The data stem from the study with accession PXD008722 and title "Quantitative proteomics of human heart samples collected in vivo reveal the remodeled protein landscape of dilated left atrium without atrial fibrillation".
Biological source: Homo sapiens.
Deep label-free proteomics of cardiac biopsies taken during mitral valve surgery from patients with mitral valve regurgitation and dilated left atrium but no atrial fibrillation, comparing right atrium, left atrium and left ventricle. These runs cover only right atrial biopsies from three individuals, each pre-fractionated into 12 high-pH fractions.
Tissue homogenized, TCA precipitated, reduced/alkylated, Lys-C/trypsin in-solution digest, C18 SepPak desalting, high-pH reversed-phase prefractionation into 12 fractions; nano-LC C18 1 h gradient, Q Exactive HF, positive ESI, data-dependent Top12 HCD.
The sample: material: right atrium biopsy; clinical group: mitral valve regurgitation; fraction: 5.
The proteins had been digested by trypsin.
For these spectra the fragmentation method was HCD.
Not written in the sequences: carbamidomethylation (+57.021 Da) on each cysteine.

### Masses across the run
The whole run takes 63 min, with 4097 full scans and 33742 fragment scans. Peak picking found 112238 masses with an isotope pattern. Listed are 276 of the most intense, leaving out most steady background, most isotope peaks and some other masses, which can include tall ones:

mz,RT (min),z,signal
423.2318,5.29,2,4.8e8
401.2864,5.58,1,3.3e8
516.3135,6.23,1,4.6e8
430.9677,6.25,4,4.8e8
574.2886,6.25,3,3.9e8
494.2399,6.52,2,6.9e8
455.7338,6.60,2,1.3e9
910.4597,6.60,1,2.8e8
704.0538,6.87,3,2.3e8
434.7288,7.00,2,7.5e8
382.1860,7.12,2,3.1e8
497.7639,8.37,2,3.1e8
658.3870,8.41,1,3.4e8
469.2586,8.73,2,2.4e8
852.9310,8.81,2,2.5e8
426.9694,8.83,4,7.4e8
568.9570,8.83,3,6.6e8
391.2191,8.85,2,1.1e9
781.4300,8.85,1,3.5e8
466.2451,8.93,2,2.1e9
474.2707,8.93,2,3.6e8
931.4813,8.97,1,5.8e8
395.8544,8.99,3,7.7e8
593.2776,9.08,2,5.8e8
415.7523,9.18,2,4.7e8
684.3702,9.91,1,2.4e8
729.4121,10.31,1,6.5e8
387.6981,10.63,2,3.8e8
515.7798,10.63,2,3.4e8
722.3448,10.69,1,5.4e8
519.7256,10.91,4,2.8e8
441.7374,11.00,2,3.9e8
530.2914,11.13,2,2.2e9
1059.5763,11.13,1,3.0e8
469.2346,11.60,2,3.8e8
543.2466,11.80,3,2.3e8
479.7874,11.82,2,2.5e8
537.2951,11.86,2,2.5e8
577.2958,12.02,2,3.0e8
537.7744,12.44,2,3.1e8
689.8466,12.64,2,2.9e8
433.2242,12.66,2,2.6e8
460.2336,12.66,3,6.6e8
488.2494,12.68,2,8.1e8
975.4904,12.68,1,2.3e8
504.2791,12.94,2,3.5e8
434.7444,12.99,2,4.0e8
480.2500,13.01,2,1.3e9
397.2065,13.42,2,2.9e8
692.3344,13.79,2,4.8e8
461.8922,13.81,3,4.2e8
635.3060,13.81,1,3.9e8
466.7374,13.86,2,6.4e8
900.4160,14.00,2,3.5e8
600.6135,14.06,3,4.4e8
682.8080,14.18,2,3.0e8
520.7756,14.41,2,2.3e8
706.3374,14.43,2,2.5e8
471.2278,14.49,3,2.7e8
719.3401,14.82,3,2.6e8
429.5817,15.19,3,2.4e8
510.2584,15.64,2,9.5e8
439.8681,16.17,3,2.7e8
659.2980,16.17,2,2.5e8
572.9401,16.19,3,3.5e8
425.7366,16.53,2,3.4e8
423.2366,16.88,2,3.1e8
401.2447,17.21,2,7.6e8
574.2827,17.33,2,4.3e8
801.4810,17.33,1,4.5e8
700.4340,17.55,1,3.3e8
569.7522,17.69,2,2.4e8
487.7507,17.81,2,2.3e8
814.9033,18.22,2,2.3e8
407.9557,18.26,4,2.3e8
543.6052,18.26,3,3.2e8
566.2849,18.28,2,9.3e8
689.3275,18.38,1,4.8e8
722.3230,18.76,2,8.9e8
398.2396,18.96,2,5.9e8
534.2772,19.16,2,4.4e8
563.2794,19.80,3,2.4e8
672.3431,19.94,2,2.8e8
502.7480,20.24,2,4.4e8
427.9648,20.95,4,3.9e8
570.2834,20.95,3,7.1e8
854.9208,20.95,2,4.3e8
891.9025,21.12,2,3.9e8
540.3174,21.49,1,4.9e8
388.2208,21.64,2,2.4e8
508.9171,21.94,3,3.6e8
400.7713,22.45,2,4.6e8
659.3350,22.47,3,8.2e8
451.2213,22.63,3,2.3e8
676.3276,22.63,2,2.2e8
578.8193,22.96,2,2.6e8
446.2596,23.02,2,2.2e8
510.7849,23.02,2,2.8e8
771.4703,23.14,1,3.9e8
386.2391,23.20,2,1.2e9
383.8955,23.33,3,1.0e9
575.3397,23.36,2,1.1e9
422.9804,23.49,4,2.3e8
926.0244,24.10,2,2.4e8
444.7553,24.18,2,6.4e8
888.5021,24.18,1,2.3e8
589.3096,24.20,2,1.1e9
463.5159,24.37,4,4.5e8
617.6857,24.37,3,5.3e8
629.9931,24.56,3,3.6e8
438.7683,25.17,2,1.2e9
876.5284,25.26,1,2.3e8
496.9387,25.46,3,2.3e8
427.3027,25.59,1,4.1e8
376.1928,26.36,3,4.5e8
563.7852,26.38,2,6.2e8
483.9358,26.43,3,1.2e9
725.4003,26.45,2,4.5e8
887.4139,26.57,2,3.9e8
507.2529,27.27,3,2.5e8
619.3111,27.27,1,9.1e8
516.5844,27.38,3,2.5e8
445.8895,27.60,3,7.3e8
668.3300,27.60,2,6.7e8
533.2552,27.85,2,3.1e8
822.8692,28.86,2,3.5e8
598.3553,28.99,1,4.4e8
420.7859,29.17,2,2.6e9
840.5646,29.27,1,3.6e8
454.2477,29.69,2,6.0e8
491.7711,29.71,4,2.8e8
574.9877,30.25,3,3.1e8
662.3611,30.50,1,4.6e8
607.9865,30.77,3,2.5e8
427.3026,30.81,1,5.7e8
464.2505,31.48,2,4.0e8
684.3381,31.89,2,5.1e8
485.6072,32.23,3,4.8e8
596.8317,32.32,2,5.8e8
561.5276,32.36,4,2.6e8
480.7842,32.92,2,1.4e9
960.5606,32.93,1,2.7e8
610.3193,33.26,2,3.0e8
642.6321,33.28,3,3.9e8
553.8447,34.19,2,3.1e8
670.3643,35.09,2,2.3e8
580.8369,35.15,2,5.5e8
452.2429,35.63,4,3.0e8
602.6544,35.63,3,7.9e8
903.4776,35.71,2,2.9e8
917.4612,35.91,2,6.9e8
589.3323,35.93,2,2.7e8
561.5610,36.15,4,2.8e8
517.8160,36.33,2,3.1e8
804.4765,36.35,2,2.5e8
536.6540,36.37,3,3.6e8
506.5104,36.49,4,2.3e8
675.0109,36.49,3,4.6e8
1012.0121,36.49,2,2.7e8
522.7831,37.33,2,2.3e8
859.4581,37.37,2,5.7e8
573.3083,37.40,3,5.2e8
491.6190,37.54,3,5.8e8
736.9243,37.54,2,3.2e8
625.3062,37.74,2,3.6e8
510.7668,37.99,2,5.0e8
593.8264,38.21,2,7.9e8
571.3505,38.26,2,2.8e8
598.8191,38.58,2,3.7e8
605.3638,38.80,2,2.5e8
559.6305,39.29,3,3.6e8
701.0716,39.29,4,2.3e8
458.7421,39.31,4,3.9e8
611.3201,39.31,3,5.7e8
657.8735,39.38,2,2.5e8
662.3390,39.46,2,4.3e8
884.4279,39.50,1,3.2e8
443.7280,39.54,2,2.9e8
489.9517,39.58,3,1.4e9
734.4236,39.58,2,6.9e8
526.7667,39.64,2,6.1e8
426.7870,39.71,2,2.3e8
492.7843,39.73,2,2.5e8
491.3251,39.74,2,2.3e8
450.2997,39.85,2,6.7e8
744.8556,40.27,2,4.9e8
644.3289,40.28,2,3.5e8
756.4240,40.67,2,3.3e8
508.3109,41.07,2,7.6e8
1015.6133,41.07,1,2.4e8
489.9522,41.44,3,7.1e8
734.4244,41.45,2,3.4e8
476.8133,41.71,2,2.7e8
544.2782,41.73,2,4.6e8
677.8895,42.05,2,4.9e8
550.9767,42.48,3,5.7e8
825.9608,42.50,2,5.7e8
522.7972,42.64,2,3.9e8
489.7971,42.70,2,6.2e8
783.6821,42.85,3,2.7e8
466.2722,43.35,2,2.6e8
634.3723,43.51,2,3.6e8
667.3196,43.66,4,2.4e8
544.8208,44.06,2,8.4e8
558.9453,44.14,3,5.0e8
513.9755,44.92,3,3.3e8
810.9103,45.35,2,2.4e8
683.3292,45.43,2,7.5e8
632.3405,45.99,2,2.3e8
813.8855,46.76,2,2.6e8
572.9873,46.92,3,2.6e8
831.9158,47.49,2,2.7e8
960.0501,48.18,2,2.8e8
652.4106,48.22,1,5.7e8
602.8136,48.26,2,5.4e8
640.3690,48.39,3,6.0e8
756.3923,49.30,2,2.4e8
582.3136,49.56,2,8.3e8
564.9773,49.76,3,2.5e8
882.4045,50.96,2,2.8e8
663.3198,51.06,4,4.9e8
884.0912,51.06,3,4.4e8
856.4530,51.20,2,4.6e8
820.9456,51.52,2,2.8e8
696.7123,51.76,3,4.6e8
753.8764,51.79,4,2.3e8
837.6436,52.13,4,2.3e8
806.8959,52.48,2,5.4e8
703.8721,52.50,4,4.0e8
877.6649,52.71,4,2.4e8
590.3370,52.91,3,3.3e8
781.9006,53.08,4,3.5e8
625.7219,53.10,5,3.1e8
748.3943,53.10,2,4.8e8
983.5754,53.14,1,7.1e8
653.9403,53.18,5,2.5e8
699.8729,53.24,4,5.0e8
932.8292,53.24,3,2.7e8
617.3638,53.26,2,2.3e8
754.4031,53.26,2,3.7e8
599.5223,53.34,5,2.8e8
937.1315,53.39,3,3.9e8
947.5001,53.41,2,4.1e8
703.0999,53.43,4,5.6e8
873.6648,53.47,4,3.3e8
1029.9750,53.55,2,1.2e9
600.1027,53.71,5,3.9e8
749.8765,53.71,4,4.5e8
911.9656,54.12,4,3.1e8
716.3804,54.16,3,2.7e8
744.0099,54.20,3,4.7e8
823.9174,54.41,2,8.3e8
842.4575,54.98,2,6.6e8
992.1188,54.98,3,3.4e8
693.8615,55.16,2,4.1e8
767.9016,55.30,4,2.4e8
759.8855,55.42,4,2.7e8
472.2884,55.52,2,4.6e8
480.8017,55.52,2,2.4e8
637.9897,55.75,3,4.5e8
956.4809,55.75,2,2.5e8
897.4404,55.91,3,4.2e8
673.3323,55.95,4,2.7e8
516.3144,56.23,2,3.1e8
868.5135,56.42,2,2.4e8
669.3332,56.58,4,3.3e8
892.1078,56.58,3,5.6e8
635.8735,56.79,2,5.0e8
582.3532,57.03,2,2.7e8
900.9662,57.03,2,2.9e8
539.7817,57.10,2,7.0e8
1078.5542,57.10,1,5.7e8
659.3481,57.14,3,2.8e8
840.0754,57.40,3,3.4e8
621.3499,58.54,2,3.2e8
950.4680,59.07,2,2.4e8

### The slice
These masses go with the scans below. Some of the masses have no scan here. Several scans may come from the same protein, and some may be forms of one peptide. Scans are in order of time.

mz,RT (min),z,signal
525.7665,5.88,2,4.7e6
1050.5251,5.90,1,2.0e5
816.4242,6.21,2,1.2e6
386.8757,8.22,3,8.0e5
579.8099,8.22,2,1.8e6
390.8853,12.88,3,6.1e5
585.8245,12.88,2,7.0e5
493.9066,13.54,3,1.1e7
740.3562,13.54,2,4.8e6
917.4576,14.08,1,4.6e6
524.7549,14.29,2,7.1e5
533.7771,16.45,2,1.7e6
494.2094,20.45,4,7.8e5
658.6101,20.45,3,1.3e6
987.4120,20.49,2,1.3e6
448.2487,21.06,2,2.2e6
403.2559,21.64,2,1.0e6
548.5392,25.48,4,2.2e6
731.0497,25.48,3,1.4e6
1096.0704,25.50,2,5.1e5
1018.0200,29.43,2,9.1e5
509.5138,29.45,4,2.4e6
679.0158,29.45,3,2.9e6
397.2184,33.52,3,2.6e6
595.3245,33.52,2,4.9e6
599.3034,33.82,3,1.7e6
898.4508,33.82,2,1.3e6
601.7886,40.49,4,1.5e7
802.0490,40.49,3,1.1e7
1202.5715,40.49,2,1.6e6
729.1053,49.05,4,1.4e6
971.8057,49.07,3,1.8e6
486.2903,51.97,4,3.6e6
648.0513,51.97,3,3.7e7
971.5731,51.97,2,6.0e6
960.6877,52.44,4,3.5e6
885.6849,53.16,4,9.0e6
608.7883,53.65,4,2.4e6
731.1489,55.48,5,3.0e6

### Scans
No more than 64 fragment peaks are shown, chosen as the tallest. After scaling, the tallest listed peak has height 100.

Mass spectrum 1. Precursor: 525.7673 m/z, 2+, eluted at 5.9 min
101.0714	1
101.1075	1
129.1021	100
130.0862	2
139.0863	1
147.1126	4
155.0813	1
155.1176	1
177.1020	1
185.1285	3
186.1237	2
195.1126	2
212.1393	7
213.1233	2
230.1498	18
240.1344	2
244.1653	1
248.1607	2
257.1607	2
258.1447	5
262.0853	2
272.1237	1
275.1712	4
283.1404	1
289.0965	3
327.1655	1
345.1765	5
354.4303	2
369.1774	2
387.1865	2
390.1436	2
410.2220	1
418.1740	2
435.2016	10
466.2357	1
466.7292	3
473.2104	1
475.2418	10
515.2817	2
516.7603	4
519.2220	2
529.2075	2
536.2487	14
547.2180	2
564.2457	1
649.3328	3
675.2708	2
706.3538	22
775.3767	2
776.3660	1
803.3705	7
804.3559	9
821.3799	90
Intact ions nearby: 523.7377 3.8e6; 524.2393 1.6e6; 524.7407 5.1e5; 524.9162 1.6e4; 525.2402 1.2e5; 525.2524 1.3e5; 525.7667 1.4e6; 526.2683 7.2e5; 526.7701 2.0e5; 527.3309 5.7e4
Proposed sequence: TKN(deam)GITCQK - secure
From: Plasminogen (PLG, P00747)
Marked peaks: imm. Q (101.07), imm. K (101.11), y1-H2O (129.10), y1-NH3 (130.09), y1 (147.11), b2-H2O (212.14), b2-NH3 (213.12), b2 (230.15), y2-H2O (257.16), b5(2+) (258.14), int TC (262.09), y2 (275.17), int CQ (289.10), b3-H2O (327.17), b3 (345.18), int N(deam)GIT (387.19), int TCQ (390.14), y3-NH3 (418.17), y3 (435.20), y8-H2O(2+) (466.24), y8-NH3(2+) (466.73), y8(2+) (475.24), b5 (515.28), prec-H2O(2+) (516.76), y4-NH3 (519.22), y4 (536.25), y5 (649.33), y6 (706.35), b7 (776.37), y7-H2O (803.37), y7-NH3 (804.36), y7 (821.38)

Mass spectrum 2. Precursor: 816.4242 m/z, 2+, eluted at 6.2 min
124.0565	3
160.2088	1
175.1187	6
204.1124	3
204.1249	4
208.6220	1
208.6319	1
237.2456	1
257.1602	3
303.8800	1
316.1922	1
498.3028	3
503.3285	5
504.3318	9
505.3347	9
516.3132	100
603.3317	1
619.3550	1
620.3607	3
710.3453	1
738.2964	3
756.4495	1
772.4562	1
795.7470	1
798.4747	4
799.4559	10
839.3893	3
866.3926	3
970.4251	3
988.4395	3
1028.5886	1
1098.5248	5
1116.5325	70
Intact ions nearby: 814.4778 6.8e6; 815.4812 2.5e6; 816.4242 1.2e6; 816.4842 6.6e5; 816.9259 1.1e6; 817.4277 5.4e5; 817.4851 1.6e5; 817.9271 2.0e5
Proposed sequence: not identified

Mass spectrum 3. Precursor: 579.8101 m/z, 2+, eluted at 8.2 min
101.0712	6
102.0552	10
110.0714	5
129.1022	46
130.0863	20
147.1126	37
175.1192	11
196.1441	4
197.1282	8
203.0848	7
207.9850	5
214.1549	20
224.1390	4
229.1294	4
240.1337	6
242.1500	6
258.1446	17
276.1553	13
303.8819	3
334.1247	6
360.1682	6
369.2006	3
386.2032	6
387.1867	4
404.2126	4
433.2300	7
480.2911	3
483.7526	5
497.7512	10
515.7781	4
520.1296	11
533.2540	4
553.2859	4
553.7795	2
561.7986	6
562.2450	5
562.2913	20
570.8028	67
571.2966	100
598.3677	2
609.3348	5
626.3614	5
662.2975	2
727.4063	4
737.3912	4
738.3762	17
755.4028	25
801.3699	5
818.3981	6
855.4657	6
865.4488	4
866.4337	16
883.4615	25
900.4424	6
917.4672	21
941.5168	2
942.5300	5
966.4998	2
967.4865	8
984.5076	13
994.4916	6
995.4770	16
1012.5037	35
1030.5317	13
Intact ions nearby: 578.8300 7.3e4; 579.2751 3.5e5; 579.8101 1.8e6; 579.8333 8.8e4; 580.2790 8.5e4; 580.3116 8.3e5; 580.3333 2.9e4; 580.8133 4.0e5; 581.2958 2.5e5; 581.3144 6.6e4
Proposed sequence: QLVREEQEK - secure
From: Serine/threonine-protein kinase WNK1 (WNK1, Q9H4A3)
Marked peaks: a1 (101.07), imm. E (102.06), y1-H2O (129.10), y1-NH3 (130.09), y1 (147.11), a2 (214.15), b2-H2O (224.14), b2 (242.15), y2-H2O (258.14), y2 (276.16), b6-H2O(2+) (369.20), y3-H2O (386.20), y3-NH3 (387.19), y3 (404.21), b7-H2O(2+) (433.23), b4-NH3 (480.29), b8-H2O(2+) (497.75), y8(2+) (515.78), y4 (533.25), prec-H2O(2+) (570.80), prec-NH3(2+) (571.30), a5 (598.37), b5-NH3 (609.33), b5 (626.36), y5 (662.30), a6 (727.41), b6-H2O (737.39), b6-NH3 (738.38), b6 (755.40), y6-NH3 (801.37), y6 (818.40), a7 (855.47), b7-H2O (865.45), b7-NH3 (866.43), b7 (883.46), y7-NH3 (900.44), y7 (917.47), a8 (984.51), b8-H2O (994.49), b8-NH3 (995.48), b8 (1012.50)

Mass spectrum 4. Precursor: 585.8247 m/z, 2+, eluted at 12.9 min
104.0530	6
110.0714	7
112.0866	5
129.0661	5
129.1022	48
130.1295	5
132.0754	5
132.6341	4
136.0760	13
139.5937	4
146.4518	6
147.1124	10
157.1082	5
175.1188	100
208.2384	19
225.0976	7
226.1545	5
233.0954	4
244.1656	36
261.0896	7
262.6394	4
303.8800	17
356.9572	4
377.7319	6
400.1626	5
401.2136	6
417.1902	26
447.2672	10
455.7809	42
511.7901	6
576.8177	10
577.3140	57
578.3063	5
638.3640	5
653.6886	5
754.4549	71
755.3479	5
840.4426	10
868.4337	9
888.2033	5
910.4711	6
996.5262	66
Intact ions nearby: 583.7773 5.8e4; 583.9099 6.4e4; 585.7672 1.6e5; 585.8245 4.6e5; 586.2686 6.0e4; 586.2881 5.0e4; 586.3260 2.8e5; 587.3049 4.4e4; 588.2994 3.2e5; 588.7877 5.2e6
Proposed sequence: MERPGPSLKR - probable
From: Inositol-3-phosphate synthase 1 (ISYNA1, Q9NPH2)
Marked peaks: imm. M (104.05), imm. R-NH3 (112.09), y1-H2O (157.11), y1 (175.12), a2 (233.10), b2 (261.09), y7(2+) (377.73), b3-NH3 (400.16), b3 (417.19), y8-NH3(2+) (447.27), y8(2+) (455.78), y9-NH3(2+) (511.79), prec-H2O(2+) (576.82), prec-NH3(2+) (577.31), y7 (754.45), b7 (755.35), a8 (840.44), b8 (868.43), b9 (996.53)

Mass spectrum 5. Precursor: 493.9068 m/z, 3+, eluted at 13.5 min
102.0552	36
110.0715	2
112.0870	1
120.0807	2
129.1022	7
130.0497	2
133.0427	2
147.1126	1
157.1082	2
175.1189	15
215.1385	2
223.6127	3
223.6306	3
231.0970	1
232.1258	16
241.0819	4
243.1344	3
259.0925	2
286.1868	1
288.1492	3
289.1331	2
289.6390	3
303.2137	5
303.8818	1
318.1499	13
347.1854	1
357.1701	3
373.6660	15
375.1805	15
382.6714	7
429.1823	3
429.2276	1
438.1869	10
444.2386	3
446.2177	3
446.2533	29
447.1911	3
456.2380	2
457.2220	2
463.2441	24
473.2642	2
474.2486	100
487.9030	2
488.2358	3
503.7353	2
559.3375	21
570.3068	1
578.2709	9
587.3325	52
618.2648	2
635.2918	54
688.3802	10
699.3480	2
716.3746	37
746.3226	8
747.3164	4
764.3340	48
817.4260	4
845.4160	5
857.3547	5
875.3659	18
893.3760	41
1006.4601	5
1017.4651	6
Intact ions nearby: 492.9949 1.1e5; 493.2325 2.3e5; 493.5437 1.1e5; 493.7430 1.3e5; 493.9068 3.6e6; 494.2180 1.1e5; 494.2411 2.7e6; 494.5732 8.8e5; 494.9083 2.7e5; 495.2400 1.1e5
Proposed sequence: RMSVIEEGDCKR - secure
From: Glycogen phosphorylase, brain form (PYGB, P11216)
Marked peaks: imm. E (102.06), imm. R-NH3 (112.09), imm. C(cam) (133.04), y1-H2O (157.11), y1 (175.12), int IE-CO (215.14), y3-NH3(2+) (223.61), int EE-CO (231.10), y3(2+) (232.13), int EE-H2O (241.08), int IE (243.13), int EE (259.09), y2-NH3 (286.19), b2 (288.15), int CK (289.13), y4(2+) (289.64), y2 (303.21), y5(2+) (318.15), a3 (347.19), b3-H2O (357.17), y6-H2O(2+) (373.67), b3 (375.18), y6(2+) (382.67), y7-H2O(2+) (438.19), y3-NH3 (446.22), a4 (446.25), y7(2+) (447.19), b4-H2O (456.24), b4-NH3 (457.22), y3 (463.24), b4 (474.25), prec-H2O(3+) (487.90), prec-H2O(3+)+i (488.24), y8(2+) (503.74), a5 (559.34), b5-NH3 (570.31), y4 (578.27), b5 (587.33), y5-NH3 (618.26), y5 (635.29), a6 (688.38), b6-NH3 (699.35), b6 (716.37), y6-H2O (746.32), y6 (764.33), a7 (817.43), b7 (845.42), y7-H2O (875.37), y7 (893.38), y8 (1006.46), b9 (1017.47)

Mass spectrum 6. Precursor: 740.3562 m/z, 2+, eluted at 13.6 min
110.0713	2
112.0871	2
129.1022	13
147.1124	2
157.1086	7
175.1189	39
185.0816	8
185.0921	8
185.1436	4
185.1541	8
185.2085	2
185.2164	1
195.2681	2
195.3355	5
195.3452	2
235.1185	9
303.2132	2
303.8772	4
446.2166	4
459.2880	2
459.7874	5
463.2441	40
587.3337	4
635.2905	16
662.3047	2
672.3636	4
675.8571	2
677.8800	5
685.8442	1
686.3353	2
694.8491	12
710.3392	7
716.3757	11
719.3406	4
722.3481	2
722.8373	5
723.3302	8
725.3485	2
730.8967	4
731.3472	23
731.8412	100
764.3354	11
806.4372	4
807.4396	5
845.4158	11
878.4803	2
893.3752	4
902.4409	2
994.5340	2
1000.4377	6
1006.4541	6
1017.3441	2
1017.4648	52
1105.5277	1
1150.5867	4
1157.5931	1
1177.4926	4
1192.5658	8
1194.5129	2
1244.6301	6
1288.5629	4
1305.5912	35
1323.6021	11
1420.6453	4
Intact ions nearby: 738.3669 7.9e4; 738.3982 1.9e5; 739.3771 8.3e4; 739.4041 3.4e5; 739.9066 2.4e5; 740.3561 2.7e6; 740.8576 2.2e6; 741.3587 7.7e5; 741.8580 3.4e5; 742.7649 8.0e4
Same neutral mass as scan 5, at another charge and at about the same time. Recurring here: that scan's b9, y1, y2, y3, y5, y6, y7 and y8.
Proposed sequence: RMSVIEEGDCKR - secure
From: Glycogen phosphorylase, brain form (PYGB, P11216)
Marked peaks: imm. R-NH3 (112.09), y1-H2O (157.11), y1 (175.12), y2 (303.21), y3-NH3 (446.22), y3 (463.24), b5 (587.33), y5 (635.29), y11(2+) (662.30), b6 (716.38), prec-H2O(2+) (731.35), prec-NH3(2+) (731.84), y6 (764.34), b7 (845.42), y7 (893.38), b8 (902.44), b9-NH3 (1000.44), y8 (1006.45), b9 (1017.46), y9 (1105.53), b10 (1177.49), y10 (1192.57), b11-NH3 (1288.56), b11 (1305.59), y11 (1323.60)

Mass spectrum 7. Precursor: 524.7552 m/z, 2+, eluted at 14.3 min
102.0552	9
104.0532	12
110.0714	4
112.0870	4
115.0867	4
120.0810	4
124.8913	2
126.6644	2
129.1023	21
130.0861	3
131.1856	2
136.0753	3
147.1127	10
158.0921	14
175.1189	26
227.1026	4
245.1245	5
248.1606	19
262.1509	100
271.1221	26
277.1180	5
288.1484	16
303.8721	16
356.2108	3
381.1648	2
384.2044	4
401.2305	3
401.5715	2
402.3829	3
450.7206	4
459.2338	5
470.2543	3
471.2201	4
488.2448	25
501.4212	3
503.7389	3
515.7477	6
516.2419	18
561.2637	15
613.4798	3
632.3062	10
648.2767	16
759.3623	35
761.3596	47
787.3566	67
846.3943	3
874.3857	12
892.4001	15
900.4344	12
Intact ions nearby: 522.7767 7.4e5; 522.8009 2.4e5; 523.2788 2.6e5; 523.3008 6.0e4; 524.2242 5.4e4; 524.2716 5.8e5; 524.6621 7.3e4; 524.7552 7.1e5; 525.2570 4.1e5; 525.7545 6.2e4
Proposed sequence: MRLCPESR - secure
From: Tight junction protein 1 (TJP1, Q07157)
Marked peaks: imm. E (102.06), imm. M (104.05), imm. R-NH3 (112.09), y1-NH3 (158.09), y1 (175.12), int PE (227.10), y2-NH3 (245.12), y2 (262.15), b2-NH3 (271.12), b2 (288.15), b3-NH3 (384.20), b3 (401.23), y7-NH3(2+) (450.72), y7(2+) (459.23), y4-NH3 (471.22), y4 (488.24), prec-H2O(2+) (515.75), prec-NH3(2+) (516.24), b4 (561.26), y5 (648.28), a6 (759.36), y6 (761.36), b6 (787.36), a7 (846.39), b7 (874.39), y7-NH3 (900.43)

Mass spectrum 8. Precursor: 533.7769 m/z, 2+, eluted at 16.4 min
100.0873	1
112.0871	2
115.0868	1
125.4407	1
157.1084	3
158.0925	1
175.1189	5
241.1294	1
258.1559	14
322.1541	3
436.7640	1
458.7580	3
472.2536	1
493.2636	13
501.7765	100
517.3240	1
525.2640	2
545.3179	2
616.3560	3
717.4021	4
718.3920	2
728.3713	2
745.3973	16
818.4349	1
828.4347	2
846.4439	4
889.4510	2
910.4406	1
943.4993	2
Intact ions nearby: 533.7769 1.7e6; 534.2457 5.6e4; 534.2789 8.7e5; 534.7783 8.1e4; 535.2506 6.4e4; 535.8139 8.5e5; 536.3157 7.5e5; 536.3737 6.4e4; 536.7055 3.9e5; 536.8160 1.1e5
Proposed sequence: RQLFAEM(ox)R - secure
From: Dystrobrevin alpha (DTNA, Q9Y4J8)
Marked peaks: imm. R-NH3 (112.09), y1-H2O (157.11), y1-NH3 (158.09), y1 (175.12), y2-CH4SO (258.16), y2 (322.15), prec-CH4SO(2+) (501.78), a4 (517.32), prec-NH3(2+) (525.26), b4 (545.32), b5 (616.36), a6 (717.40), y6-CH4SO (718.39), b6-NH3 (728.37), b6 (745.40), b7-CH4SO (828.43), y7-CH4SO (846.44), y7 (910.44)

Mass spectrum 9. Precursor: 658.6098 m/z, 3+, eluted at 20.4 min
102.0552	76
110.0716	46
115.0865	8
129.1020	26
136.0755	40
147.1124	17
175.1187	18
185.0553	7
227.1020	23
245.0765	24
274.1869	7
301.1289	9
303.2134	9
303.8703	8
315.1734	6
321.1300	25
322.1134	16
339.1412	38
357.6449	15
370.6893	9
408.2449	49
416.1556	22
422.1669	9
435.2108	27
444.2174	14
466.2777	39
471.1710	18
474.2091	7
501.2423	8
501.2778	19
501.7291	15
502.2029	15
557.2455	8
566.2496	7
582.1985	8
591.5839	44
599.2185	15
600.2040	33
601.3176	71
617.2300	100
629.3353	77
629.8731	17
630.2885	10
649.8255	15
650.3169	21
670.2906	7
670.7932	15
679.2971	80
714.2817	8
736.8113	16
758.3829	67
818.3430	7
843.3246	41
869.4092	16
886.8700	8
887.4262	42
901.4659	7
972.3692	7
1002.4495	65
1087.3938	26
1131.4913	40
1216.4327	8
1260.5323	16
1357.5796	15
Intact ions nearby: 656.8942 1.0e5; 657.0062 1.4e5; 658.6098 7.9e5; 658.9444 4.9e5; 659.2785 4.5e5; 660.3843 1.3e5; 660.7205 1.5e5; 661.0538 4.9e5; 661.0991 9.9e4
Proposed sequence: SNHYDPEEDEEYYRK - secure
From: Tight junction protein 1 (TJP1, Q07157)
Marked peaks: imm. E (102.06), imm. H (110.07), y1-H2O (129.10), imm. Y (136.08), y1 (147.11), b2-NH3 (185.06), int PE (227.10), int ED (245.08), int HY (301.13), y2 (303.21), y4(2+) (315.17), b3-H2O (321.13), b3-NH3 (322.11), b3 (339.14), b6(2+) (357.64), y5-H2O(2+) (370.69), int HYD (416.16), b7(2+) (422.17), y6-H2O(2+) (435.21), y6(2+) (444.22), y3 (466.28), int DPEE (471.17), a4 (474.21), y7(2+) (501.73), b4 (502.20), y8-H2O(2+) (557.25), y8(2+) (566.25), y13(3+) (591.58), b5-H2O (599.22), b5-NH3 (600.20), b5 (617.23), y4 (629.34), y10-H2O(2+) (670.29), y10(2+) (679.30), b6 (714.28), y11(2+) (736.81), y5 (758.38), y12(2+) (818.34), b7 (843.32), y6-H2O (869.41), y13(2+) (886.87), y6 (887.43), b8 (972.37), y7 (1002.45), b9 (1087.39), y8 (1131.49), b10 (1216.43), y9 (1260.53), y10 (1357.58)

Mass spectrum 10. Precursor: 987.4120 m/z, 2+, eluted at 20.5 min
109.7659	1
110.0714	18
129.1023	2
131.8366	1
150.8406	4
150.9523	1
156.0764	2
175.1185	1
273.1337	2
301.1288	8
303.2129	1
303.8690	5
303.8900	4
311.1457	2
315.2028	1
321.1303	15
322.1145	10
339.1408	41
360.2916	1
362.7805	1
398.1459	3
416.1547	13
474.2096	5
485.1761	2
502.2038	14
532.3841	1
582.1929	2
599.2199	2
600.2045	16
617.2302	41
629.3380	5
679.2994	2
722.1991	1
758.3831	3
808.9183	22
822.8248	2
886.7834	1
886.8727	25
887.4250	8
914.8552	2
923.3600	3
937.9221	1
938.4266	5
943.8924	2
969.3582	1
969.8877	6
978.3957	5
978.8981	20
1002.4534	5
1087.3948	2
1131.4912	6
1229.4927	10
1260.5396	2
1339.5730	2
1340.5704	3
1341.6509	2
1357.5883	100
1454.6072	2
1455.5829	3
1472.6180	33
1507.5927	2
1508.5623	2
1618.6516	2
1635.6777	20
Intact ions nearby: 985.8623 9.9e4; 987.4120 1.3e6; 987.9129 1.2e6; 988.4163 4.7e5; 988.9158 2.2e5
The same neutral mass as scan 9, in a different charge state and at about the same time. Shared peaks include that scan's y5, y6, y7, y8, y9, y10, y10(2+) and y13(2+).
Proposed sequence: SNHYDPEEDEEYYRK - secure
From: Tight junction protein 1 (TJP1, Q07157)
Marked peaks: imm. H (110.07), y1-H2O (129.10), int HY-CO (273.13), int HY (301.13), y2 (303.21), a3 (311.15), b3-H2O (321.13), b3-NH3 (322.11), b3 (339.14), int HYD (416.15), a4 (474.21), b4-NH3 (485.18), b4 (502.20), b5-H2O (599.22), b5-NH3 (600.20), b5 (617.23), y4 (629.34), y10(2+) (679.30), y5 (758.38), y13(2+) (886.87), y6 (887.43), y14(2+) (943.89), prec-H2O(2+) (978.40), prec-NH3(2+) (978.90), y7 (1002.45), b9 (1087.39), y8 (1131.49), y9 (1260.54), y10-H2O (1339.57), y10-NH3 (1340.57), y10 (1357.59), y11-H2O (1454.61), y11-NH3 (1455.58), y11 (1472.62), y12-NH3 (1618.65), y12 (1635.68)

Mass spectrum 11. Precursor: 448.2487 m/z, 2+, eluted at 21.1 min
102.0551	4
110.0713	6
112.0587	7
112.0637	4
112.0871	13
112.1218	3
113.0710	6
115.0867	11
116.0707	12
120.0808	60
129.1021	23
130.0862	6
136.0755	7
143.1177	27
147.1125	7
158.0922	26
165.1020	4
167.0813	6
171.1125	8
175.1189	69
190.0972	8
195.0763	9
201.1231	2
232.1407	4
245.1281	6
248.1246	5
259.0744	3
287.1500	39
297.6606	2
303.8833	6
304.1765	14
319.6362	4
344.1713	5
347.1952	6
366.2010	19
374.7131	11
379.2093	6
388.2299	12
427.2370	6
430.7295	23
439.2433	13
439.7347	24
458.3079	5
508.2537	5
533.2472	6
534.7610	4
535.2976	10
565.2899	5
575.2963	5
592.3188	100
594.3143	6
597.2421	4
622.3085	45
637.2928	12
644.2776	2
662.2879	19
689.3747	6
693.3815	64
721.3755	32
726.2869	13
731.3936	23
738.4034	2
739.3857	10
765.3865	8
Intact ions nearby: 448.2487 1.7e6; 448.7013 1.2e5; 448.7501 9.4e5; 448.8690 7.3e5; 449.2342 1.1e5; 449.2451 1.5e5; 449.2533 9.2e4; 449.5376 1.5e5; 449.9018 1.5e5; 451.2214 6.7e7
Proposed sequence: FRGFGGVR - secure
From: Xaa-Pro dipeptidase (PEPD, P12955)
Marked peaks: imm. R-NH3 (112.09), imm. F (120.08), y1-NH3 (158.09), y1 (175.12), b2-NH3 (287.15), b2 (304.18), b3-NH3 (344.17), y7-NH3(2+) (366.20), y7(2+) (374.71), y4 (388.23), prec-H2O(2+) (439.24), prec-NH3(2+) (439.73), y5 (535.30), b5 (565.29), y6-NH3 (575.30), y6 (592.32), a6 (594.31), b6 (622.31), a7 (693.38), b7 (721.38), y7-NH3 (731.39)

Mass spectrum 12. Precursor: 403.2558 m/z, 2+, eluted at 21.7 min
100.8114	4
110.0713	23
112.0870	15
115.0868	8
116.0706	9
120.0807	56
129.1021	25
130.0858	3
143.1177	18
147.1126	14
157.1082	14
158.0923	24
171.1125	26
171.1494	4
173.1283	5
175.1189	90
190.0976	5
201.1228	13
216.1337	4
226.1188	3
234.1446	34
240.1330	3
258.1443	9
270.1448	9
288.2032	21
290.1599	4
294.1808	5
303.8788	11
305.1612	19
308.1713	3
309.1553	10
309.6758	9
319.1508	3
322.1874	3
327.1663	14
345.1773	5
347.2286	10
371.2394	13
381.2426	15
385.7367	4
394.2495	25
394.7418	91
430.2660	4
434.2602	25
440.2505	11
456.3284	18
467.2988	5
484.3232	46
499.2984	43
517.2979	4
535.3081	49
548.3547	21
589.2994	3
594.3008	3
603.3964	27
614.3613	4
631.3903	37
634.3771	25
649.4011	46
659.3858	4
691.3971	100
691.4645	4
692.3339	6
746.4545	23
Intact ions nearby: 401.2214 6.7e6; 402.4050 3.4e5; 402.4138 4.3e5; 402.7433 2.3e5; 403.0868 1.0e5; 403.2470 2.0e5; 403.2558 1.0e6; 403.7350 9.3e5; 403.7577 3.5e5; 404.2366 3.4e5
Proposed sequence: KKGGLFR - favoured
From: Junctophilin-1 (JPH1, Q9HDC5), if the peptide is right
Marked peaks: imm. R-NH3 (112.09), imm. F (120.08), y1-H2O (157.11), y1-NH3 (158.09), y1 (175.12), y2-NH3 (305.16), y2 (322.19), b4 (371.24), prec-H2O(2+) (394.25), prec-NH3(2+) (394.74), a5 (456.33), b5-NH3 (467.30), b5 (484.32), a6 (603.40), b6-NH3 (614.36), b6 (631.39)

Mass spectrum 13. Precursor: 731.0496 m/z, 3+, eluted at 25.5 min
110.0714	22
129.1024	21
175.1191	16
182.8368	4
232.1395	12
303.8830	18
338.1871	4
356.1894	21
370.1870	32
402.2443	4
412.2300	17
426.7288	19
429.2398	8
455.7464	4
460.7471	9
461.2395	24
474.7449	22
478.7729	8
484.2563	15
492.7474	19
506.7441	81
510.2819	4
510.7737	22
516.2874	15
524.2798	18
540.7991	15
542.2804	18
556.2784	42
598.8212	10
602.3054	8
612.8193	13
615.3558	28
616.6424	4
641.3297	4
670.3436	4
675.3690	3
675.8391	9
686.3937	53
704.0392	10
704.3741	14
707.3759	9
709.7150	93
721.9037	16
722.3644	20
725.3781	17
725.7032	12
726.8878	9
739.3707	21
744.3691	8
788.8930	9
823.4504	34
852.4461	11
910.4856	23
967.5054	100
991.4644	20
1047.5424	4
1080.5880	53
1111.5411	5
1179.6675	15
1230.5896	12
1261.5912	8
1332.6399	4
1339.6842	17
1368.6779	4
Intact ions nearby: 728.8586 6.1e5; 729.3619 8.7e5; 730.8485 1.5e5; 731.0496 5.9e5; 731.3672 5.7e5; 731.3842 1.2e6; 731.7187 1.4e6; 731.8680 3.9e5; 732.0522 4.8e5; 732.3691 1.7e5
Proposed sequence: RINM(ox)AHLCVIGSHAVNGVAR - secure
From: Glycogen phosphorylase, brain form (PYGB, P11216)
Marked peaks: imm. H (110.07), y1 (175.12), b6(2+) (370.19), y4 (402.24), y8(2+) (412.23), b7(2+) (426.73), y9(2+) (455.75), y10(2+) (484.26), b8(2+) (506.74), y5 (516.29), y11(2+) (540.80), b9(2+) (556.28), b5 (602.31), b10(2+) (612.82), y6 (615.36), b11(2+) (641.33), y13(2+) (670.34), b6-CH4SO (675.37), b12-H2O(2+) (675.84), y7 (686.39), prec-CH4SO(3+) (709.72), prec-NH3(3+) (725.38), y14(2+) (726.89), b6 (739.37), b13-H2O(2+) (744.37), b14(2+) (788.89), y8 (823.45), b7 (852.45), y9 (910.49), y10 (967.51), b9-CH4SO (1047.54), y11 (1080.59), b9 (1111.54), y12 (1179.67), y13 (1339.68), b12 (1368.68)

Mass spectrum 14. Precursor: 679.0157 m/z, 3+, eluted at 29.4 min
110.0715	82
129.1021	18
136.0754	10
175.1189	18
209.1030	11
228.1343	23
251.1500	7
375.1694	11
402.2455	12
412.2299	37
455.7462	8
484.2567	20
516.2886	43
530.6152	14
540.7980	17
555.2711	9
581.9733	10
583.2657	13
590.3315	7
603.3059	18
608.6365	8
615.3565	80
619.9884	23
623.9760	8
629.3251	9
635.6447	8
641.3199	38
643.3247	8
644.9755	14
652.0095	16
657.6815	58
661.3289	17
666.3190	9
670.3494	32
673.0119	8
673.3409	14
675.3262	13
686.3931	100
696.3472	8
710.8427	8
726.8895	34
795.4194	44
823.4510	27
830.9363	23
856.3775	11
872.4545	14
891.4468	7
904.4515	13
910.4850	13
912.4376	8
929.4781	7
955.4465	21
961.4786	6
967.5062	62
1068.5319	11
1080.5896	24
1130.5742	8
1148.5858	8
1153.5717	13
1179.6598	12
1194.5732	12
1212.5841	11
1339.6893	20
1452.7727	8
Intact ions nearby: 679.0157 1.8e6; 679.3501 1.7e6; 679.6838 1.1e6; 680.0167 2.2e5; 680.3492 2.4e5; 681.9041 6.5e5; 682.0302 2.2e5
Compared with scan 13, this peptide measures about 156.10 Da lighter. The peaks in common include that scan's y10, y10(2+), y11, y11(2+), y12, y13, y13(2+) and y14(2+). Shifted by that mass, divided by the ion's charge: that scan's b6 to 583.27 (b5 here), b7 to 696.35 (b6 here), b9 to 955.45 (b8 here), b12 to 1212.58 (b11 here), b14(2+) to 710.84 (b13(2+) here).
Proposed sequence: INM(ox)AHLCVIGSHAVNGVAR - secure
From: Glycogen phosphorylase, brain form (PYGB, P11216)
Marked peaks: imm. H (110.07), y1 (175.12), int AH (209.10), b2 (228.13), int HL (251.15), b3 (375.17), y4 (402.25), y8(2+) (412.23), y9(2+) (455.75), y10(2+) (484.26), y5 (516.29), y11(2+) (540.80), a5 (555.27), b5 (583.27), y12(2+) (590.33), y17(3+) (603.31), y6 (615.36), y18(3+) (641.32), prec-CH4SO(3+) (657.68), b12-H2O(2+) (666.32), y13(2+) (670.35), prec-H2O(3+) (673.01), prec-NH3(3+) (673.34), b12(2+) (675.33), y7 (686.39), b6 (696.35), b13(2+) (710.84), y14(2+) (726.89), y15(2+) (795.42), y8 (823.45), y16(2+) (830.94), b7 (856.38), y17-CH4SO(2+) (872.45), b8-CH4SO (891.45), y17(2+) (904.45), y9 (910.49), y18-CH4SO(2+) (929.48), b8 (955.45), y18(2+) (961.48), y10 (967.51), b9 (1068.53), y11 (1080.59), b11-CH4SO (1148.59), y12 (1179.66), b11-H2O (1194.57), b11 (1212.58), y13 (1339.69), y14 (1452.77)

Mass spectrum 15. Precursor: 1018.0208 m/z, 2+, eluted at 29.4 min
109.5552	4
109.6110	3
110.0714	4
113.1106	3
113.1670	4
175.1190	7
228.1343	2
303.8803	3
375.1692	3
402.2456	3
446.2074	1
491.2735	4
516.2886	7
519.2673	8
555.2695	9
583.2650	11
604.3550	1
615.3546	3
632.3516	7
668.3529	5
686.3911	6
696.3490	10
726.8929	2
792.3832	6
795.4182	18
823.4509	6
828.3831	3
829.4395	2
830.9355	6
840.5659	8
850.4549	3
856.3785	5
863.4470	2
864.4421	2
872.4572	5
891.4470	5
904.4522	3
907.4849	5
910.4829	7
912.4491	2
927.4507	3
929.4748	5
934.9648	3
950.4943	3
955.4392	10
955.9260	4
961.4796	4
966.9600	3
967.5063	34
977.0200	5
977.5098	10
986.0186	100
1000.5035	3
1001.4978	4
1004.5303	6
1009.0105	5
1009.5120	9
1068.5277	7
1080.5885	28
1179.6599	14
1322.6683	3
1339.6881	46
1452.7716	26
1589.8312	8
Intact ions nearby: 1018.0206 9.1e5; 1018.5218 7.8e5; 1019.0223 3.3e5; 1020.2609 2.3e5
The same neutral mass as scan 14, at another charge and at about the same time. The peaks in common include that scan's y12, y13, y14, y14(2+), y15(2+), y16(2+), y17(2+) and y18(2+).
Proposed sequence: INM(ox)AHLCVIGSHAVNGVAR - secure
From: Glycogen phosphorylase, brain form (PYGB, P11216)
Marked peaks: imm. H (110.07), y1 (175.12), b2 (228.13), b3 (375.17), y4 (402.25), b4 (446.21), y5 (516.29), b5-CH4SO (519.27), a5 (555.27), b5 (583.27), y6 (615.35), b6-CH4SO (632.35), a6 (668.35), y7 (686.39), b6 (696.35), y14(2+) (726.89), b7-CH4SO (792.38), y15(2+) (795.42), y8 (823.45), a7 (828.38), y16(2+) (830.94), b7 (856.38), y17-CH4SO(2+) (872.46), b8-CH4SO (891.45), y17(2+) (904.45), y9 (910.48), a8 (927.45), y18-CH4SO(2+) (929.47), b8 (955.44), y18(2+) (961.48), y10 (967.51), prec-CH4SO(2+) (986.02), b9-CH4SO (1004.53), prec-H2O(2+) (1009.01), prec-NH3(2+) (1009.51), b9 (1068.53), y11 (1080.59), y12 (1179.66), y13-NH3 (1322.67), y13 (1339.69), y14 (1452.77), y15 (1589.83)

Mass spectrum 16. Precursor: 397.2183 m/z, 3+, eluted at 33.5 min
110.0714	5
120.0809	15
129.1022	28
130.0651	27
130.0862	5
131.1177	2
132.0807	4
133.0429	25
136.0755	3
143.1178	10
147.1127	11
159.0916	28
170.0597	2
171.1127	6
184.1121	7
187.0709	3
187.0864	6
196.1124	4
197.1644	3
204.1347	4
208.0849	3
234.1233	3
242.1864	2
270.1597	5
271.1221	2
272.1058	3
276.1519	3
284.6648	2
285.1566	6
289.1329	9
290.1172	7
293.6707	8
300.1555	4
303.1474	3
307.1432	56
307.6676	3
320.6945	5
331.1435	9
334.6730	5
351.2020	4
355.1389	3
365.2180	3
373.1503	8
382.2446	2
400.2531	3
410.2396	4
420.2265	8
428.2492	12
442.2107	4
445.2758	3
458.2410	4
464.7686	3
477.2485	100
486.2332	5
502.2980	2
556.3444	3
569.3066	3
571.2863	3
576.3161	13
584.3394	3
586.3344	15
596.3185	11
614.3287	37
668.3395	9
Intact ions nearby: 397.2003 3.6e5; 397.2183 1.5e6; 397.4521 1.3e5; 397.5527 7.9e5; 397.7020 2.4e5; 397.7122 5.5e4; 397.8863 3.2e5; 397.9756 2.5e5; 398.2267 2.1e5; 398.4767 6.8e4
Proposed sequence: KLGEWVGLCK - secure
From: Small ribosomal subunit protein eS12 (RPS12, P25398)
Marked peaks: y1-H2O (129.10), y1-NH3 (130.09), imm. C(cam) (133.04), int LG-CO (143.12), y1 (147.11), imm. W (159.09), int LG (171.11), int GE (187.07), b2 (242.19), y2-H2O (289.13), y2-NH3 (290.12), int LGE (300.16), y2 (307.14), b5(2+) (307.67), int GLC (331.14), int GEW-H2O (355.14), int GEW (373.15), a4 (400.25), b4-H2O (410.24), y3 (420.23), b4 (428.25), y4 (477.25), int LGEW (486.23), y5 (576.32), a5 (586.33), b5-H2O (596.32), b5 (614.33)

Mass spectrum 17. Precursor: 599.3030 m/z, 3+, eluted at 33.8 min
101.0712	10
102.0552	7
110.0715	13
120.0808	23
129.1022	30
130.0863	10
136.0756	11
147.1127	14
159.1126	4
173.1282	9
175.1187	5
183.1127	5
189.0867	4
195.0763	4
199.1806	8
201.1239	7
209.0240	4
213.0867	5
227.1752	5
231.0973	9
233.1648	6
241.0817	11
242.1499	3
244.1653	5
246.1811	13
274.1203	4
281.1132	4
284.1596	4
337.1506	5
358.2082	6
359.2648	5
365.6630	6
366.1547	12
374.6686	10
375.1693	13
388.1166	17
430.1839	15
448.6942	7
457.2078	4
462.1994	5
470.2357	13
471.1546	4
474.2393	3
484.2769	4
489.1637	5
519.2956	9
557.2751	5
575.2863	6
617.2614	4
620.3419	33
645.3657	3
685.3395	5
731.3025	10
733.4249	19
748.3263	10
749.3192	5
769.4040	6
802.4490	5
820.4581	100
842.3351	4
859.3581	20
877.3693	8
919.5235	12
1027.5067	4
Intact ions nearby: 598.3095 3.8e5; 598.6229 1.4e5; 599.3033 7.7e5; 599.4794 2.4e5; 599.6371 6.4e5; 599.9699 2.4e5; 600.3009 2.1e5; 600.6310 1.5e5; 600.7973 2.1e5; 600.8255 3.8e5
Proposed sequence: EEM(ox)TKNQVSLTCLVK - secure
From: Immunoglobulin heavy constant gamma 2 (IGHG2, P01859) (or a close relative)
Marked peaks: imm. Q (101.07), a1 (102.06), y1-H2O (129.10), y1-NH3 (130.09), y1 (147.11), int SL-CO (173.13), int SL-H2O (183.11), int SL (201.12), a2 (231.10), b2-H2O (241.08), y2 (246.18), int CL (274.12), y6-H2O(2+) (358.21), y3 (359.26), b6-H2O(2+) (366.15), int LTC (375.17), b3-H2O (388.12), b7-H2O(2+) (430.18), int SLTC (462.20), int TCLV (474.24), b4-H2O (489.16), y4 (519.30), b5-H2O (617.26), y5 (620.34), y11(2+) (645.37), b6-H2O (731.30), y6 (733.42), b6 (749.32), y13(2+) (769.40), y7-H2O (802.45), y7 (820.46), b7-H2O (859.36), b7 (877.37), y8 (919.52)

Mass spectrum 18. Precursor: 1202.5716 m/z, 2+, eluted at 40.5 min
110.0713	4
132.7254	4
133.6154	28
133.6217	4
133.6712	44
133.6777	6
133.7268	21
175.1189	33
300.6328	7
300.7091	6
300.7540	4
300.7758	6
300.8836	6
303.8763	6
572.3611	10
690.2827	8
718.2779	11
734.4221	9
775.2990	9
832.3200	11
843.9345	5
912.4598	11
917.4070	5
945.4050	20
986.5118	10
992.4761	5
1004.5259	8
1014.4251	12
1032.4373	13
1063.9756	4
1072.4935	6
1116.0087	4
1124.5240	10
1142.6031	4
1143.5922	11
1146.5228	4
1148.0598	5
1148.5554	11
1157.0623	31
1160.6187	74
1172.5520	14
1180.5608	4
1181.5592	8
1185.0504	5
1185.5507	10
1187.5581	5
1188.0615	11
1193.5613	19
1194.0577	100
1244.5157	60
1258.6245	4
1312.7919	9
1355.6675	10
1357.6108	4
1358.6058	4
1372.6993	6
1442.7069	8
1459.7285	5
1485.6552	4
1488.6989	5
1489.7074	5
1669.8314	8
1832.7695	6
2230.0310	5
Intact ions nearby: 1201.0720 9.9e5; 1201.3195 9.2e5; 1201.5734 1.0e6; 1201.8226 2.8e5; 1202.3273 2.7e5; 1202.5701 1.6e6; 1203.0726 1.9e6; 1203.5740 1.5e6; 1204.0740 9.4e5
Proposed sequence: IFCCHGGLSPDLQSMEQIRR - secure
From: Serine/threonine-protein phosphatase PP1-alpha catalytic subunit (PPP1CA, P62136) (or a close relative)
Marked peaks: imm. H (110.07), y1 (175.12), y4 (572.36), a5 (690.28), b5 (718.28), b6 (775.30), b7 (832.32), y15(2+) (843.93), y16(2+) (912.46), a8 (917.41), b8 (945.41), y17(2+) (992.48), b9-H2O (1014.43), b9 (1032.44), y18-NH3(2+) (1063.98), y18(2+) (1072.49), y9-H2O (1142.60), y9-NH3 (1143.59), y9 (1160.62), prec-H2O(2+) (1193.56), prec-NH3(2+) (1194.06), b11 (1244.52), y10-NH3 (1258.62), y11-NH3 (1355.67), b12 (1357.61), b12+i (1358.61), y11 (1372.70), y12-NH3 (1442.71), y12 (1459.73), b13 (1485.66), y15-NH3 (1669.83), b16 (1832.77), b19 (2230.03)

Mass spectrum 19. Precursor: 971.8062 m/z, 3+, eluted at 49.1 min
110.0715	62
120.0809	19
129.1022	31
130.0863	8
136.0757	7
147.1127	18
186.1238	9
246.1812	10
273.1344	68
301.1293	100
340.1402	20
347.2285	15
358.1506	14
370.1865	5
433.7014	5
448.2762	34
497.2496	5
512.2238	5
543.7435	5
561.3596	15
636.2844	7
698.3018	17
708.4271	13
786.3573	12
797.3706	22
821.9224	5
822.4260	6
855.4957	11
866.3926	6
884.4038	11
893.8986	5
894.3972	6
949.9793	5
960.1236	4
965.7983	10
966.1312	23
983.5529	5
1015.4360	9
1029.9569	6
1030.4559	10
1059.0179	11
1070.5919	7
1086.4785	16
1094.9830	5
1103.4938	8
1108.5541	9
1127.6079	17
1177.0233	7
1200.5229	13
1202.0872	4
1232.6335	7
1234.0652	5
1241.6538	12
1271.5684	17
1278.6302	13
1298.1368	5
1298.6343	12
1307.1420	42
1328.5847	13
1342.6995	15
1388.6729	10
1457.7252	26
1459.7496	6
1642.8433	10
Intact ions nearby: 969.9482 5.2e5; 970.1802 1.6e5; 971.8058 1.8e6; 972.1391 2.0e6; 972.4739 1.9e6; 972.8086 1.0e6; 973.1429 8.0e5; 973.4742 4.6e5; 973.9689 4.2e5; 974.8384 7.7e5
Proposed sequence: HYGPGWVSMANAGKDTNGSQFFITTVK - secure
From: Peptidyl-prolyl cis-trans isomerase B (PPIB, P23284)
Marked peaks: imm. H (110.07), imm. F (120.08), y1-H2O (129.10), y1-NH3 (130.09), imm. Y (136.08), y1 (147.11), int GK (186.12), y2 (246.18), a2 (273.13), b2 (301.13), b3-H2O (340.14), y3 (347.23), b3 (358.15), b8-H2O(2+) (433.70), y4 (448.28), b5 (512.22), b10(2+) (543.74), y5 (561.36), b12(2+) (636.28), b6 (698.30), y6 (708.43), b15(2+) (786.36), b7 (797.37), y15(2+) (821.92), y15(2+)+i (822.43), y7 (855.50), b8-H2O (866.39), b8 (884.40), b17(2+) (893.90), b17(2+)+i (894.40), y18(2+) (949.98), prec-H2O(3+) (965.80), prec-NH3(3+) (966.13), y8 (983.55), b9 (1015.44), b20(2+) (1029.96), b20(2+)+i (1030.46), y20(2+) (1059.02), y9 (1070.59), b10 (1086.48), b21-NH3(2+) (1094.98), b21(2+) (1103.49), y21(2+) (1108.55), y10 (1127.61), b22(2+) (1177.02), b11 (1200.52), y11 (1241.65), b12 (1271.57), y24(2+) (1278.63), y25-H2O(2+) (1298.14), y25-NH3(2+) (1298.63), y25(2+) (1307.14), b13 (1328.58), y12 (1342.70), y26(2+) (1388.67), y13 (1457.73), y15 (1642.84)

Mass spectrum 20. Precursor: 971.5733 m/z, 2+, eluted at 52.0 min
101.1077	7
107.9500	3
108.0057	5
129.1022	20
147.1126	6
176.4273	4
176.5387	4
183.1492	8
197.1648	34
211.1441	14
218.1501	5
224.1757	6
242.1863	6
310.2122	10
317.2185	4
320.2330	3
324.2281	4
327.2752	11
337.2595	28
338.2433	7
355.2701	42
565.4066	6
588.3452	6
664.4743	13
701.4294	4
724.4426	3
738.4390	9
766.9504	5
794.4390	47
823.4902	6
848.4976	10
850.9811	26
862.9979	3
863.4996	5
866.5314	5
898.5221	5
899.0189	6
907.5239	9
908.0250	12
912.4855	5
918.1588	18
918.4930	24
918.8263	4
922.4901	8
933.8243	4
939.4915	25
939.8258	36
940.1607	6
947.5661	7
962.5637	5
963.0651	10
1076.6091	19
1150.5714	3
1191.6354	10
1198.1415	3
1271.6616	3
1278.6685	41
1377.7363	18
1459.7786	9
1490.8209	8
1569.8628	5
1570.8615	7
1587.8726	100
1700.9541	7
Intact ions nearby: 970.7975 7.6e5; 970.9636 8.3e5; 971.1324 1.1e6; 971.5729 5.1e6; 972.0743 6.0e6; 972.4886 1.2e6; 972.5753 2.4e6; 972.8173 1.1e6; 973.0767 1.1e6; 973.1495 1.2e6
Proposed sequence: KLLPLVSDEVFIRDVAK - secure
From: Glycogen phosphorylase, brain form (PYGB, P11216)
Marked peaks: a1 (101.11), y1-H2O (129.10), y1 (147.11), int LP-CO (183.15), int LP (211.14), y2 (218.15), b2-H2O (224.18), b2 (242.19), int PLV (310.21), y3 (317.22), int LLP (324.23), a3 (327.28), b3-H2O (337.26), b3-NH3 (338.24), b3 (355.27), b5 (565.41), y5 (588.35), b6 (664.47), y6 (701.43), y14(2+) (794.44), y7 (848.50), y15(2+) (850.98), b15(2+) (863.00), b15(2+)+i (863.50), b8 (866.53), b16(2+) (898.52), y16-NH3(2+) (899.02), y16(2+) (907.52), y16(2+)+i (908.03), y8 (947.57), prec-H2O(2+) (962.56), prec-NH3(2+) (963.07), y9 (1076.61), y10 (1191.64), y11 (1278.67), y12 (1377.74), y13 (1490.82), y14-H2O (1569.86), y14-H2O+i (1570.86), y14 (1587.87), y15 (1700.95)

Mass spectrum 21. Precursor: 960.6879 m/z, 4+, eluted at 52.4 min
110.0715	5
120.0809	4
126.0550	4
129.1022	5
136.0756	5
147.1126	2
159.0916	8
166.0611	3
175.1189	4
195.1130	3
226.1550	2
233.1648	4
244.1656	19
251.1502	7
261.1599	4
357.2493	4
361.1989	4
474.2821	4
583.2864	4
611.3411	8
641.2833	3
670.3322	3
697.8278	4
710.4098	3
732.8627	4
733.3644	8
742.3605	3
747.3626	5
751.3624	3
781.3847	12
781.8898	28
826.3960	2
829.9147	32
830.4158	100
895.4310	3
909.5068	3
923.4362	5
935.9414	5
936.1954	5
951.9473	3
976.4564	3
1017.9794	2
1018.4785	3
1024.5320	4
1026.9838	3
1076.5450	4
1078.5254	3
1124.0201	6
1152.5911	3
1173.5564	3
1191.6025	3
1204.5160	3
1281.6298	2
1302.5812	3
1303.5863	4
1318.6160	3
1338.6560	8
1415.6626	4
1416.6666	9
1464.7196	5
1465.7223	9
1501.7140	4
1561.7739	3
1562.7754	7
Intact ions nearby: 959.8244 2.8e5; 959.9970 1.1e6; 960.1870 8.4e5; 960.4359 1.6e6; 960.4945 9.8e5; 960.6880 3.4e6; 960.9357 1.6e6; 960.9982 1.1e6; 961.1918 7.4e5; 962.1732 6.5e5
Proposed sequence: unassigned

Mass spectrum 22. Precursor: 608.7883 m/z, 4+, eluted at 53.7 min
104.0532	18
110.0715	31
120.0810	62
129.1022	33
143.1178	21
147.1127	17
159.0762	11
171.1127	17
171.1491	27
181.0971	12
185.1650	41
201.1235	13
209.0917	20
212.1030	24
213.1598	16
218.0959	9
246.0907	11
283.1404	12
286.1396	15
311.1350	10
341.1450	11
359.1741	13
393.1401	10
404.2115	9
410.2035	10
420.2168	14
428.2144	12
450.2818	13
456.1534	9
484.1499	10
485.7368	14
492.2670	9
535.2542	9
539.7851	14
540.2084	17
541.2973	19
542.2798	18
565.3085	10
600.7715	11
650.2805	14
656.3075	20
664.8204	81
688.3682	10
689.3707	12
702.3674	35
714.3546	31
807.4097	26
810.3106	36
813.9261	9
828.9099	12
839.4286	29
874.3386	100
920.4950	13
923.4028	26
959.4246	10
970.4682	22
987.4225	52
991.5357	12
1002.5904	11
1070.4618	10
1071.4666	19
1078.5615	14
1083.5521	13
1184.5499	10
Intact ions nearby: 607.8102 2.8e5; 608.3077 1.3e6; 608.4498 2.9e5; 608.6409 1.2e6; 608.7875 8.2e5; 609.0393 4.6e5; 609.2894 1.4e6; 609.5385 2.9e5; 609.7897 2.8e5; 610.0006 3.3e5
Proposed sequence: EPDCFKDIVNMLMHHDRFK - secure
From: Glycogen phosphorylase, brain form (PYGB, P11216)
Marked peaks: imm. M (104.05), imm. H (110.07), imm. F (120.08), y1-H2O (129.10), y1 (147.11), int IV-CO (185.17), b2-H2O (209.09), int IV (213.16), int NM-CO (218.10), int NM (246.09), int NML (359.17), y6(2+) (420.22), y3 (450.28), b4-H2O (484.15), y7(2+) (485.74), y8(2+) (542.28), y4 (565.31), b10-H2O(2+) (600.77), y10-NH3(2+) (656.31), y10(2+) (664.82), y5 (702.37), y11(2+) (714.35), y6 (839.43), b7-H2O (874.34), y7 (970.47), b8-H2O (987.42), y8 (1083.55)

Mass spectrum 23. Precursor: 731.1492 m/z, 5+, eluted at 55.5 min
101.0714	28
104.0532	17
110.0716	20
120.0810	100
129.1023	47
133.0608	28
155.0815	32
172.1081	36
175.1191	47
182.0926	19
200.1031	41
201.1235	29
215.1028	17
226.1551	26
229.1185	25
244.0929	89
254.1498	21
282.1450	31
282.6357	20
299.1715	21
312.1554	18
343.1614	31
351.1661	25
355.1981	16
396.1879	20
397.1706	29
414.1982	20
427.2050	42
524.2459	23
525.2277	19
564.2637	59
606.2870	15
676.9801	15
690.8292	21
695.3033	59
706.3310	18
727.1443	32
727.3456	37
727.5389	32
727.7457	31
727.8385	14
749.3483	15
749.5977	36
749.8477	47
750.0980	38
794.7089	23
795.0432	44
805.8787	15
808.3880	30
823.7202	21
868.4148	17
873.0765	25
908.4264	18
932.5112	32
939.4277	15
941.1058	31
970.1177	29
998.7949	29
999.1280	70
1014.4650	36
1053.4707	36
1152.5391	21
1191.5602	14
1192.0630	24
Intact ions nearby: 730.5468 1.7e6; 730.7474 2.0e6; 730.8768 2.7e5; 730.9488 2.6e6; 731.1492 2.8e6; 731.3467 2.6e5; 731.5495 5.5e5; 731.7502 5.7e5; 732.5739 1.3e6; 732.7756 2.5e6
Proposed sequence: QAVDQISSGFFSPKEPDCFKDIVNMLMHHDR at M+3 - secure
From: Glycogen phosphorylase, brain form (PYGB, P11216)
Marked peaks: a1 (101.07), imm. M (104.05), imm. H (110.07), imm. F (120.08), a2 (172.11), y1 (175.12), b2-H2O (182.09), b2 (200.10), int IS (201.12), int VD (215.10), int PK (226.16), int DI (229.12), int DQ (244.09), b3-NH3 (282.15), y4(2+) (282.64), b3 (299.17), int VDQ (343.16), int PKE (355.20), b4-H2O (396.19), b4-NH3 (397.17), b4 (414.20), y3 (427.21), b5-H2O (524.25), b5-NH3 (525.23), y4 (564.26), y11(2+) (690.83), y5 (695.30), prec-NH3(5+) (727.14), prec-NH3(5+)+i (727.35), y19(3+) (794.71), y19(3+)+i (795.04), y6 (808.39), y20(3+) (823.72), b9-H2O (868.41), y14(2+) (908.43), y7 (939.43), y25(3+) (998.79), y25(3+)+i (999.13), y16(2+) (1014.47), y8 (1053.47), y9 (1152.54), y19(2+) (1191.56), y19(2+)+i (1192.06)

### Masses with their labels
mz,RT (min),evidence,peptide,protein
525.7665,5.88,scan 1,TKN(deam)GITCQK,PLG
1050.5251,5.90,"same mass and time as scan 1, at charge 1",TKN(deam)GITCQK,PLG
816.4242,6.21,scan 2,unknown,-
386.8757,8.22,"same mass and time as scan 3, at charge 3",QLVREEQEK,WNK1
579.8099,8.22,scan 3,QLVREEQEK,WNK1
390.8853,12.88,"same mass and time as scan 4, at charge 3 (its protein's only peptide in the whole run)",MERPGPSLKR,ISYNA1 (rests on one peptide)
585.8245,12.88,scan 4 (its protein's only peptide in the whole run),MERPGPSLKR,ISYNA1 (rests on one peptide)
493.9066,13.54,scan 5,RMSVIEEGDCKR,PYGB
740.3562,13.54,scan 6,RMSVIEEGDCKR,PYGB
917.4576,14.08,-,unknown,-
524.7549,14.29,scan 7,MRLCPESR,TJP1
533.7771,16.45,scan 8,RQLFAEM(ox)R,DTNA
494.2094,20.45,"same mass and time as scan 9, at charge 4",SNHYDPEEDEEYYRK,TJP1
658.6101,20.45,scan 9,SNHYDPEEDEEYYRK,TJP1
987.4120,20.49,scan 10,SNHYDPEEDEEYYRK,TJP1
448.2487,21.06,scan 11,FRGFGGVR,PEPD
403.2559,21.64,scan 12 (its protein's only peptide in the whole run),KKGGLFR (uncertain),"JPH1, if the peptide is right (rests on one peptide)"
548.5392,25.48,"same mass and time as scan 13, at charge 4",RINM(ox)AHLCVIGSHAVNGVAR,PYGB
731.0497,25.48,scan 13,RINM(ox)AHLCVIGSHAVNGVAR,PYGB
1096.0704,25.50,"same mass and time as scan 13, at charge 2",RINM(ox)AHLCVIGSHAVNGVAR,PYGB
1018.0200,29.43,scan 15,INM(ox)AHLCVIGSHAVNGVAR,PYGB
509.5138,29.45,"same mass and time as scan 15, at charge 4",INM(ox)AHLCVIGSHAVNGVAR,PYGB
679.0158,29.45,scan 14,INM(ox)AHLCVIGSHAVNGVAR,PYGB
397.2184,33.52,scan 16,KLGEWVGLCK,RPS12
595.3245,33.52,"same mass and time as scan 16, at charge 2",KLGEWVGLCK,RPS12
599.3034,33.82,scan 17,EEM(ox)TKNQVSLTCLVK,IGHG2 (or a close relative)
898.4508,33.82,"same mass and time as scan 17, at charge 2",EEM(ox)TKNQVSLTCLVK,IGHG2 (or a close relative)
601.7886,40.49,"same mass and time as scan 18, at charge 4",IFCCHGGLSPDLQSMEQIRR,PPP1CA (or a close relative)
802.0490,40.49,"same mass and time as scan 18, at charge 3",IFCCHGGLSPDLQSMEQIRR,PPP1CA (or a close relative)
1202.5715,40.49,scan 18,IFCCHGGLSPDLQSMEQIRR,PPP1CA (or a close relative)
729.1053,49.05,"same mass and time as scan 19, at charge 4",HYGPGWVSMANAGKDTNGSQFFITTVK,PPIB
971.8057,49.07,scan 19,HYGPGWVSMANAGKDTNGSQFFITTVK,PPIB
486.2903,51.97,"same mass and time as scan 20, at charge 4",KLLPLVSDEVFIRDVAK,PYGB
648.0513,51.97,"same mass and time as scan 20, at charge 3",KLLPLVSDEVFIRDVAK,PYGB
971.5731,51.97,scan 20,KLLPLVSDEVFIRDVAK,PYGB
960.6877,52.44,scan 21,unknown,-
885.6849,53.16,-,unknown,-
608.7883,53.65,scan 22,EPDCFKDIVNMLMHHDRFK,PYGB
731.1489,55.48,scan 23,QAVDQISSGFFSPKEPDCFKDIVNMLMHHDR at M+3,PYGB

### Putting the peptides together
- Scans 5, 6, 13, 14, 15, 20, 22 and 23: 6 peptides of Glycogen phosphorylase, brain form (PYGB, P11216). These scans cover residues 428-458, 521-537 and 741-773 of its 843 residues.
- Scans 7, 9 and 10: 2 peptides of Tight junction protein 1 (TJP1, Q07157). These scans cover residues 741-748 and 1343-1357 of its 1748 residues.